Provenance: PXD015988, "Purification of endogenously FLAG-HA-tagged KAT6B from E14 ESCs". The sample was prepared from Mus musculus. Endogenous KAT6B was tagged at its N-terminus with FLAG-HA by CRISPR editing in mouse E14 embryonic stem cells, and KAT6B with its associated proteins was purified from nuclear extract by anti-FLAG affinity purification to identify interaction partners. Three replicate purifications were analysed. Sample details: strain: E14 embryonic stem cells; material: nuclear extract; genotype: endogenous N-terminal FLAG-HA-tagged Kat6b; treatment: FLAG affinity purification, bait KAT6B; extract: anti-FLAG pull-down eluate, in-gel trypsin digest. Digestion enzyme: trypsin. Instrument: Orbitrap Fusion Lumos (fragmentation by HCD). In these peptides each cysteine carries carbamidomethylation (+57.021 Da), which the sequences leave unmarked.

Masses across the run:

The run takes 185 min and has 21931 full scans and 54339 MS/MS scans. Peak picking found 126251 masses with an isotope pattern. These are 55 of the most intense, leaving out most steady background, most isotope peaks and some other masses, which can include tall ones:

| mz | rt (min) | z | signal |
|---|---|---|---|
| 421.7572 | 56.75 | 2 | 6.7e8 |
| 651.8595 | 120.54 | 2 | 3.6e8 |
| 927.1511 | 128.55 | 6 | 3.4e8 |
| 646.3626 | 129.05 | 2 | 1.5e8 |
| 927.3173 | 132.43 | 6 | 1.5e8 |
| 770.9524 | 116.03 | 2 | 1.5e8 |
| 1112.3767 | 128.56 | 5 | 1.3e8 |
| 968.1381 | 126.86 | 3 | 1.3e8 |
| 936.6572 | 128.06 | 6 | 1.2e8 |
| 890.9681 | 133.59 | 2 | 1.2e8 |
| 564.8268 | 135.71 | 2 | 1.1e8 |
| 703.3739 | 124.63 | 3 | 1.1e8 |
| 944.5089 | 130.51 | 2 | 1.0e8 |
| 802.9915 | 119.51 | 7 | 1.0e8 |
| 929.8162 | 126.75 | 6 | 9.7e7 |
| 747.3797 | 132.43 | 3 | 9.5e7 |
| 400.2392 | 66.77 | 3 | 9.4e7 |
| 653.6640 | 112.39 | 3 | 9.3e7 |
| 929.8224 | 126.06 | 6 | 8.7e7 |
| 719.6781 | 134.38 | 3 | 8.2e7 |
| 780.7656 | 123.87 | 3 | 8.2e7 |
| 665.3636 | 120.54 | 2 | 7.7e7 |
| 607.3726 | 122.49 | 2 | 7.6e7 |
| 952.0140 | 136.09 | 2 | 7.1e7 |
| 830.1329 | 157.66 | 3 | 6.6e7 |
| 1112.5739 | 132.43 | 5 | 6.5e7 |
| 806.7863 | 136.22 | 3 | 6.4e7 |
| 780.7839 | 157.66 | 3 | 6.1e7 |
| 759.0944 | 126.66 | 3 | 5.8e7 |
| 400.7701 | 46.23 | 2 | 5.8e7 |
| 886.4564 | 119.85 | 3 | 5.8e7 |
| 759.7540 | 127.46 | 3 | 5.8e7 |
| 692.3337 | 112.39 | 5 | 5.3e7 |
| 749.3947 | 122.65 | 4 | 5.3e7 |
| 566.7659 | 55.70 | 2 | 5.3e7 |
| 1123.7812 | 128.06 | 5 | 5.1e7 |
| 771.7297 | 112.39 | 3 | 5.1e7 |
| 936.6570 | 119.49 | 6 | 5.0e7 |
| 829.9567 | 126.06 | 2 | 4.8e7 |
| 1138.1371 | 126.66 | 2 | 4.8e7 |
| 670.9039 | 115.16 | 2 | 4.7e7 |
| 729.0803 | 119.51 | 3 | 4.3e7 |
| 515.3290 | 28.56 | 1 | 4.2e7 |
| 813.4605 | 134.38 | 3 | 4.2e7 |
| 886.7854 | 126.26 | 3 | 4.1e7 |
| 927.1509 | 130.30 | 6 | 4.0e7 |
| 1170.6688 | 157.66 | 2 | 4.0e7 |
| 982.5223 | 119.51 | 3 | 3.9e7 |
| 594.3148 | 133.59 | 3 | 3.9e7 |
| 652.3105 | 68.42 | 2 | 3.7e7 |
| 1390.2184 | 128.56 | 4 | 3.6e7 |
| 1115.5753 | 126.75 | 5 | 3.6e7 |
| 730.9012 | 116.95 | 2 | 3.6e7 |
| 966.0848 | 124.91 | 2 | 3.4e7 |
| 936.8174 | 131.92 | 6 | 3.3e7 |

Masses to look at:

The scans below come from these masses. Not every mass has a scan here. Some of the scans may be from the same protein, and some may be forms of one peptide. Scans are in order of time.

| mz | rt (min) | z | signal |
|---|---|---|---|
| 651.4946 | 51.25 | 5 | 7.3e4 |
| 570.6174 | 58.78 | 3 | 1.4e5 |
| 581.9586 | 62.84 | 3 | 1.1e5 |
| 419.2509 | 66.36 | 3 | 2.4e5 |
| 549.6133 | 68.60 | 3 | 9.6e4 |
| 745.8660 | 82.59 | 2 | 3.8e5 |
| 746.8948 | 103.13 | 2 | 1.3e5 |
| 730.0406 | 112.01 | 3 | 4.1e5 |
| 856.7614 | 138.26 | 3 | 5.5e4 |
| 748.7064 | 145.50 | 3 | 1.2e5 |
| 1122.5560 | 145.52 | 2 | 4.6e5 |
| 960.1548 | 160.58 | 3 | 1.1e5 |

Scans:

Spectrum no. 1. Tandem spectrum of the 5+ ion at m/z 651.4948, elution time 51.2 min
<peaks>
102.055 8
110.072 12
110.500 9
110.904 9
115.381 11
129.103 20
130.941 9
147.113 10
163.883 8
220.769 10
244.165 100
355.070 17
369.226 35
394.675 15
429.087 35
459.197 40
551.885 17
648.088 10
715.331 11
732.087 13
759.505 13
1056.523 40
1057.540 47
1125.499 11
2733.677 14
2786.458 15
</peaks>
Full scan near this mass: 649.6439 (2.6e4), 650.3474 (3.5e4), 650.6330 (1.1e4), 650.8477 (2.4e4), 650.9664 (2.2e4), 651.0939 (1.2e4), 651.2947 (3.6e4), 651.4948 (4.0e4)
Call: GDGVHQGHEPDEEEHLGLEEEESSQKPPR as its M+2 isotope [tentative, 60%] / other [tentative, 40%]
Protein: DNA-directed RNA polymerase I subunit RPA1 (Polr1a, O35134), if the peptide is right
What each peak is:
- 369.226: y3
- 1057.540: y9
- 394.675: b8++
- 459.197: b9++
- 551.885: b15+++
- 102.055: Imm-E
- 110.072: Imm-H

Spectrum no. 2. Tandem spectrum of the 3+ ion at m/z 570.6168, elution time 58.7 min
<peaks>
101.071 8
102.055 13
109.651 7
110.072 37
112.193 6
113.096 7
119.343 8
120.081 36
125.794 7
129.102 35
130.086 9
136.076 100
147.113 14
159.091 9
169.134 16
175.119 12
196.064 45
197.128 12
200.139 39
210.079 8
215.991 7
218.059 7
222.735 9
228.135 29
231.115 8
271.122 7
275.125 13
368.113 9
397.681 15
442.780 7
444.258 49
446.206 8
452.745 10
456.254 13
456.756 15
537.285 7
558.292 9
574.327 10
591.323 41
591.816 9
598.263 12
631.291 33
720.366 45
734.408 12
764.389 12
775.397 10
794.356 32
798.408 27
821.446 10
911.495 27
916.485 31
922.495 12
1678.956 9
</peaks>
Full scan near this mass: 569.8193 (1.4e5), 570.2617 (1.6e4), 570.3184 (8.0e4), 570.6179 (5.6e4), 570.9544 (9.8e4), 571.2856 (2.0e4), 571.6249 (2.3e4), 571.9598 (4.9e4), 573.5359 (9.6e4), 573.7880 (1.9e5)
Call: HHVQEYPVEFPATR [firm, 99%]
Protein: DNA (cytosine-5)-methyltransferase 3B (Dnmt3b, O88509)
What each peak is:
- 175.119: y1
- 444.258: y4
- 591.323: y5
- 720.366: y6
- 916.485: y8
- 275.125: b2
- 631.291: b5
- 794.356: b6
- 397.681: b6++
- 446.206: b7++
- 169.134: int PV-CO
- 197.128: int PV
- 200.139: int VQ-CO
- 228.135: int VQ
- 101.071: Imm-Q
- 102.055: Imm-E
- 110.072: Imm-H
- 120.081: Imm-F
- 136.076: Imm-Y

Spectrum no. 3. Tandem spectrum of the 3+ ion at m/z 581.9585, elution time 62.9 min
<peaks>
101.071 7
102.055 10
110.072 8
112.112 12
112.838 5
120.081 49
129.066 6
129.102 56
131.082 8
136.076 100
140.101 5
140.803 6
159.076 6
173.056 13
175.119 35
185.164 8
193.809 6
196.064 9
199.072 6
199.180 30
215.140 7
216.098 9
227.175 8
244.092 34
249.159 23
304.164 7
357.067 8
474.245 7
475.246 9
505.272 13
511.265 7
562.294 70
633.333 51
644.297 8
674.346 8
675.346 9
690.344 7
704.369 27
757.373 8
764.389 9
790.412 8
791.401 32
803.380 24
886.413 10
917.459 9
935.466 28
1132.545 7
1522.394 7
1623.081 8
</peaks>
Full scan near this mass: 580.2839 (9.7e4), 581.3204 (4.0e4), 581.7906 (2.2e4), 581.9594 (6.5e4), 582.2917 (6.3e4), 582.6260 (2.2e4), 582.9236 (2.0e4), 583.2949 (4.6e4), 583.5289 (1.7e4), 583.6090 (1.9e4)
Call: KFLDASQYSAAGGSSVR [good, 90%]
Protein: Exocyst complex component 4 (Exoc4, O35382)
What each peak is:
- 175.119: y1
- 505.272: y5
- 562.294: y6
- 633.333: y7
- 704.369: y8
- 791.401: y9
- 790.412: b7
- 935.466: b8-H2O
- 129.066: int AG
- 131.082: int AS-CO
- 159.076: int AS
- 216.098: int SQ
- 101.071: Imm-Q
- 120.081: Imm-F
- 136.076: Imm-Y

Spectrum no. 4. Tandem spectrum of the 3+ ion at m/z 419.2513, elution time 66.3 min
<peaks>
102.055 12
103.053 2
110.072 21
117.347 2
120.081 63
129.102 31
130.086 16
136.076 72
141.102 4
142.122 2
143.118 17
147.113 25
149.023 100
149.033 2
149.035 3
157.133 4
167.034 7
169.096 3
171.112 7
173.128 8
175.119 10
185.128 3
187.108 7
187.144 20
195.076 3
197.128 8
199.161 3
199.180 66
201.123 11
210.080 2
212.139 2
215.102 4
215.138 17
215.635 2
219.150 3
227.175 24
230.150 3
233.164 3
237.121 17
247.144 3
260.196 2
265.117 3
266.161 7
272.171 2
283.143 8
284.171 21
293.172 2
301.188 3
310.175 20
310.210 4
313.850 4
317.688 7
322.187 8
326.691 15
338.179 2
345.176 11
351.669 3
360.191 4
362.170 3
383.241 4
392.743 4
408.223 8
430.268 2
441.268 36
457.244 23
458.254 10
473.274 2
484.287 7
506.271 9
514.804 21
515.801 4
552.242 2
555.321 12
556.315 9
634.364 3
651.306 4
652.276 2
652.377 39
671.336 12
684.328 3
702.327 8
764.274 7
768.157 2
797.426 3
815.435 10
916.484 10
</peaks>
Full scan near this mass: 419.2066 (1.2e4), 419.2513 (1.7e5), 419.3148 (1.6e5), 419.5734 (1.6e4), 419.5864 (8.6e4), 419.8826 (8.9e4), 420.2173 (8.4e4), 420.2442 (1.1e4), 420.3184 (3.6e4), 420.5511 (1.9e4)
Call: LIITYPATVHK [firm, 99%]
Protein: DNA-directed RNA polymerase I subunit RPA1 (Polr1a, O35134)
What each peak is:
- 147.113: y1
- 284.171: y2
- 383.241: y3
- 484.287: y4
- 555.321: y5
- 652.377: y6
- 326.691: y6++
- 815.435: y7
- 408.223: y7++
- 916.484: y8
- 227.175: b2
- 129.102: y1-H2O
- 130.086: y1-NH3
- 266.161: y2-H2O
- 634.364: y6-H2O
- 317.688: y6-H2O++
- 797.426: y7-H2O
- 199.180: a2
- 338.179: int TVH
- 362.170: int TYP
- 506.271: int PATVH
- 110.072: Imm-H
- 136.076: Imm-Y

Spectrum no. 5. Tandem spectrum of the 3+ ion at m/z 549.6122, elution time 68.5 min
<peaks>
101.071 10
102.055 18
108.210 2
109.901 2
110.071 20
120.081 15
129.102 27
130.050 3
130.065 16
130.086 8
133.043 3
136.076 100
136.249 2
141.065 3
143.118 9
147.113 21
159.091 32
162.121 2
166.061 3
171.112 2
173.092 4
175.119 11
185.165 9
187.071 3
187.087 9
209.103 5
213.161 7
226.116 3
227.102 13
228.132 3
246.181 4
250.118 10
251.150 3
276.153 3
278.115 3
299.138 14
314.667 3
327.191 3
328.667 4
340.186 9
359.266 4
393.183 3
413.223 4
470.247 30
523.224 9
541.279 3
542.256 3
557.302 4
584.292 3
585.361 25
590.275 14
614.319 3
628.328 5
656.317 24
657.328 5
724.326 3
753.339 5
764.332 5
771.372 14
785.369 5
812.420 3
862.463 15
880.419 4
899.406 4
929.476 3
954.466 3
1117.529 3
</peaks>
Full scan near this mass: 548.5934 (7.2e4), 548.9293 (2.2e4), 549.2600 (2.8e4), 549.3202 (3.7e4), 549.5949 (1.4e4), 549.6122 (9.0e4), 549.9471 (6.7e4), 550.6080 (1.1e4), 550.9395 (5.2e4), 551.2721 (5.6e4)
Call: RGQAGWEGGYPEIVK [firm, 99%]
Protein: RNA cytosine C(5)-methyltransferase NSUN2 (Nsun2, Q1HFZ0)
What each peak is:
- 147.113: y1
- 246.181: y2
- 359.266: y3
- 585.361: y5
- 862.463: y8
- 413.223: b4
- 470.247: b5
- 328.667: b6++
- 785.369: b7
- 393.183: b7++
- 899.406: b9
- 129.102: y1-H2O
- 130.086: y1-NH3
- 523.224: b10-NH3++
- 185.165: int IV-CO
- 187.071: int EG
- 213.161: int IV
- 227.102: int PE
- 278.115: int GGY
- 340.186: int PEI
- 101.071: Imm-Q
- 102.055: Imm-E
- 136.076: Imm-Y
- 159.091: Imm-W

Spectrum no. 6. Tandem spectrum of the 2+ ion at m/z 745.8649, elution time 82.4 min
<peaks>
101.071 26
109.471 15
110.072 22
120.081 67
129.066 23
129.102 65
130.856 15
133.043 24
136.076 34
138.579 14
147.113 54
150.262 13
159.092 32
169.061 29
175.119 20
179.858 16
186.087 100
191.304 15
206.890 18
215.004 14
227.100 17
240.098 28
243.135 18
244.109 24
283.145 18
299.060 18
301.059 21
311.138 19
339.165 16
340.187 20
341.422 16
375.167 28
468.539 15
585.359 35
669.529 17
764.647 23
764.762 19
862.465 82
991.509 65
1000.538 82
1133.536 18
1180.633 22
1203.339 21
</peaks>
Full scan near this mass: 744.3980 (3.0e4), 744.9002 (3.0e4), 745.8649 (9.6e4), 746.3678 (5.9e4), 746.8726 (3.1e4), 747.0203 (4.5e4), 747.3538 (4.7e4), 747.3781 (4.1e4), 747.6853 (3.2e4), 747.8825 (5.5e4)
Against scan 5, the neutral mass is about 156.10 Da lighter. The peaks in common include scan 5's y1, y5 and y8.
Call: GQAGWEGGYPEIVK [good, 90%]
Protein: RNA cytosine C(5)-methyltransferase NSUN2 (Nsun2, Q1HFZ0)
What each peak is:
- 147.113: y1
- 585.359: y5
- 862.465: y8
- 991.509: y9
- 186.087: b2
- 129.102: y1-H2O
- 169.061: b2-NH3
- 240.098: b3-NH3
- 340.187: int PEI
- 375.167: int GGYP
- 101.071: Imm-Q
- 136.076: Imm-Y
- 159.092: Imm-W

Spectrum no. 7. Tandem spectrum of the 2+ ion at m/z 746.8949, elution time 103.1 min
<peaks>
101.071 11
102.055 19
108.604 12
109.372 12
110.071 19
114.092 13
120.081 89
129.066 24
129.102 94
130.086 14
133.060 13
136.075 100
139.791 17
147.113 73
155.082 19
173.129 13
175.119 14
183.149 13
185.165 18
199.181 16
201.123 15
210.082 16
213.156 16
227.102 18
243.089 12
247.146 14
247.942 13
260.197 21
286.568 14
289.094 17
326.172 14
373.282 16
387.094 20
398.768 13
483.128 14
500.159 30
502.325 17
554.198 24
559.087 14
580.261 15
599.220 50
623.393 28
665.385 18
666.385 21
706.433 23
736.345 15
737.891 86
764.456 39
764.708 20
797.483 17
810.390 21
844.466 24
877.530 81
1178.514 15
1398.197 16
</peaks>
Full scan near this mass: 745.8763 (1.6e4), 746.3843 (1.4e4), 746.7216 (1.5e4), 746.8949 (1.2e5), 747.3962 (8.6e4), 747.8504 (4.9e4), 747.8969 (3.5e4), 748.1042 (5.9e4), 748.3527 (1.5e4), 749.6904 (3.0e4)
Call: QCNNVLVYELLK [firm, 99%]
Protein: M-phase phosphoprotein 8 (Mphosph8, Q3TYA6)
What each peak is:
- 147.113: y1
- 260.197: y2
- 373.282: y3
- 502.325: y4
- 665.385: y5
- 764.456: y6
- 877.530: y7
- 289.094: b2
- 129.102: y1-H2O
- 130.086: y1-NH3
- 500.159: b4-NH3
- 599.220: b5-NH3
- 810.390: b7-H2O
- 101.071: a1
- 737.891: prec-H2O++
- 102.055: Imm-E
- 136.075: Imm-Y

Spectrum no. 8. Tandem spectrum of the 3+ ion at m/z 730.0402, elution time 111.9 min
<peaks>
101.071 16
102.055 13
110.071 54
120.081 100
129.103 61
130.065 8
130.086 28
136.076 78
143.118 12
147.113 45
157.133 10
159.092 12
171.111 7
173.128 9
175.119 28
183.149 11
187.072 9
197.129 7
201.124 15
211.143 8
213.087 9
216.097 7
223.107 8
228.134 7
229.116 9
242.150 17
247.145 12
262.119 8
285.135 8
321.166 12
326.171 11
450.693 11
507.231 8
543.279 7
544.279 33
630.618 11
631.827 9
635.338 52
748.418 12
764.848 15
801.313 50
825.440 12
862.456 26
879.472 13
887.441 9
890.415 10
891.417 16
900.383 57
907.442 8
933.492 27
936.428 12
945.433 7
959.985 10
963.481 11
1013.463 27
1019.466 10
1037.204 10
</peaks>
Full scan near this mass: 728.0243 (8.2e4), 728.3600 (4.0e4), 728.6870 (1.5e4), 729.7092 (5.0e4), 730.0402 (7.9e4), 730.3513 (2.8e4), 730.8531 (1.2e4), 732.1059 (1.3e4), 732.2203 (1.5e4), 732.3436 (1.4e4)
Call: HFTEDGNVLQLANLPDLYK as its M+1 isotope [firm, 99%]
Protein: DNA mismatch repair protein Mlh1 (Mlh1, Q9JK91)
What each peak is:
- 147.113: y1
- 635.338: y5
- 748.418: y6
- 862.456: y7
- 933.492: y8
- 285.135: b2
- 801.313: b7
- 900.383: b8
- 450.693: b8++
- 1013.463: b9
- 507.231: b9++
- 129.103: y1-H2O
- 130.086: y1-NH3
- 183.149: int LP-CO
- 201.124: int DL-CO
- 211.143: int LP
- 213.087: int PD
- 228.134: int NL
- 229.116: int DL
- 242.150: int LQ
- 326.171: int LPD
- 101.071: Imm-Q
- 102.055: Imm-E
- 110.071: Imm-H
- 120.081: Imm-F
- 136.076: Imm-Y

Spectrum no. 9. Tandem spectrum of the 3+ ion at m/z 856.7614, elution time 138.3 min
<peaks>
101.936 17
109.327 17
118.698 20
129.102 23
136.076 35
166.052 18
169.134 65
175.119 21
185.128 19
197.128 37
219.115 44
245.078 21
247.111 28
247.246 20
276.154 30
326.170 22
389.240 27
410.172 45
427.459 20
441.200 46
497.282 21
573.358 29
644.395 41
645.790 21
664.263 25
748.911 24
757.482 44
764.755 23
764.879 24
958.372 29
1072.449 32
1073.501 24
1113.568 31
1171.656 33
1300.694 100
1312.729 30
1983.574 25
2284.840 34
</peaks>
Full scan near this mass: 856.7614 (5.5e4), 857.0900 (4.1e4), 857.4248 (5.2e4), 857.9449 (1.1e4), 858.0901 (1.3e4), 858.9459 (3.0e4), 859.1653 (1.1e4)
Call: M(ox)VYSTCSLNPVEDEAVIAALLEK [good, 90%]
Protein: RNA cytosine C(5)-methyltransferase NSUN2 (Nsun2, Q1HFZ0)
What each peak is:
- 276.154: y2
- 389.240: y3
- 573.358: y5
- 644.395: y6
- 757.482: y7
- 1171.656: y11
- 1300.694: y12
- 748.911: y14++
- 247.111: b2
- 410.172: b3
- 1072.449: b9
- 129.102: y1-H2O
- 219.115: a2
- 169.134: int PV-CO
- 185.128: int IA
- 197.128: int PV
- 245.078: int ED
- 326.170: int PVE
- 441.200: int PVED
- 136.076: Imm-Y

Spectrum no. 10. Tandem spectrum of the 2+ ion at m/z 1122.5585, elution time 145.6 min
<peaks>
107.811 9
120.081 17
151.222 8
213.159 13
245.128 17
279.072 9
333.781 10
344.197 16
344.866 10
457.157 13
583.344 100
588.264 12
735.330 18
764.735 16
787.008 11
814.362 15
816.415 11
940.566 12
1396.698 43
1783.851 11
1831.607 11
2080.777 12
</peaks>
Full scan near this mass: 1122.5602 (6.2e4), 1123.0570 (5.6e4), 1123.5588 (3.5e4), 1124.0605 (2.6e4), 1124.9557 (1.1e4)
Call: EDPFVFIPEDDPLFPPIEK [good, 90%]
Protein: RNA cytosine C(5)-methyltransferase NSUN2 (Nsun2, Q1HFZ0)
What each peak is:
- 583.344: y5
- 940.566: y8
- 1396.698: y12
- 588.264: b5
- 735.330: b6
- 245.128: int PF
- 344.197: int PFV
- 457.157: int PEDD
- 120.081: Imm-F

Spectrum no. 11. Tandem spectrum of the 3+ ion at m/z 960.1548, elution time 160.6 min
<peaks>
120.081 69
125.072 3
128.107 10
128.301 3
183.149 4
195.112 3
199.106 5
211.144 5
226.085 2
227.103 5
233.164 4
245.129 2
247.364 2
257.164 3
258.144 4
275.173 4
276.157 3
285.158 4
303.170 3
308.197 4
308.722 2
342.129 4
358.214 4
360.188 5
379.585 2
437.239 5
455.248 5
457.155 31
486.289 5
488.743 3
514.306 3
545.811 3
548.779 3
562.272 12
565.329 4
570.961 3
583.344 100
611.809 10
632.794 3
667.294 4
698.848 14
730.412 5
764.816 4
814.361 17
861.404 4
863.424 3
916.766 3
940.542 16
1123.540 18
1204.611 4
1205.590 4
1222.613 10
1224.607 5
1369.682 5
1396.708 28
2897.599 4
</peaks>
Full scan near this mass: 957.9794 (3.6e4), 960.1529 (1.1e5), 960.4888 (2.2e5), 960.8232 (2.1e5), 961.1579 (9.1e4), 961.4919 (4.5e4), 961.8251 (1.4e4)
Compared with scan 10, the neutral mass is about 634.34 Da heavier. Shared peaks include scan 10's y5 and y12. Moved by the same mass: that scan's b5 to 1222.613 (b10 here), b6 to 1369.682 (b11 here).
Call: (ac)-LFGFKEDPFVFIPEDDPLFPPIEK [good, 85%] / other [speculative, 15%]
Protein: RNA cytosine C(5)-methyltransferase NSUN2 (Nsun2, Q1HFZ0)
What each peak is:
- 276.157: y2
- 486.289: y4
- 583.344: y5
- 730.412: y6
- 940.542: y8
- 1396.708: y12
- 698.848: y12++
- 303.170: b2
- 360.188: b3
- 488.743: b8++
- 1123.540: b9
- 562.272: b9++
- 1222.613: b10
- 611.809: b10++
- 1369.682: b11
- 258.144: y2-H2O
- 565.329: y5-H2O
- 285.158: b2-H2O
- 861.404: b7-H2O
- 1204.611: b10-H2O
- 1205.590: b10-NH3
- 128.107: a1
- 275.173: a2
- 183.149: int IP-CO
- 195.112: int PP
- 199.106: int PE-CO
- 211.144: int IP
- 227.103: int PE
- 245.129: int PF
- 308.197: int PPI
- 342.129: int EDP
- 358.214: int FIP
- 437.239: int PPIE
- 457.155: int PEDD
- 667.294: int PEDDPL
- 120.081: Imm-F

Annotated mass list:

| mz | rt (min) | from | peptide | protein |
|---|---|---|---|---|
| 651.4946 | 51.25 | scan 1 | GDGVHQGHEPDEEEHLGLEEEESSQKPPR as its M+2 isotope (uncertain) | Polr1a, if the peptide is right |
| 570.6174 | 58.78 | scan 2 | HHVQEYPVEFPATR | Dnmt3b |
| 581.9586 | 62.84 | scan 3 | KFLDASQYSAAGGSSVR | Exoc4 |
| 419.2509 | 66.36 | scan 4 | LIITYPATVHK | Polr1a |
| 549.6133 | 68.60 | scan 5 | RGQAGWEGGYPEIVK | Nsun2 |
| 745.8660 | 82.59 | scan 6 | GQAGWEGGYPEIVK | Nsun2 |
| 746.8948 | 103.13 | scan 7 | QCNNVLVYELLK | Mphosph8 |
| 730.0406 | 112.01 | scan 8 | HFTEDGNVLQLANLPDLYK as its M+1 isotope | Mlh1 |
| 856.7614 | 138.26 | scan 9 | M(ox)VYSTCSLNPVEDEAVIAALLEK | Nsun2 |
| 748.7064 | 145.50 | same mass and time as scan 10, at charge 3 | EDPFVFIPEDDPLFPPIEK | Nsun2 |
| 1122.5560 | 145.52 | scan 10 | EDPFVFIPEDDPLFPPIEK | Nsun2 |
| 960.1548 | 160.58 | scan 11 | (ac)-LFGFKEDPFVFIPEDDPLFPPIEK | Nsun2 |

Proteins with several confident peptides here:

- Scans 5, 6, 9, 10 and 11: 5 peptides of RNA cytosine C(5)-methyltransferase NSUN2 (Nsun2, Q1HFZ0). These scans cover residues 29-43, 316-338 and 511-534 of its 757 residues.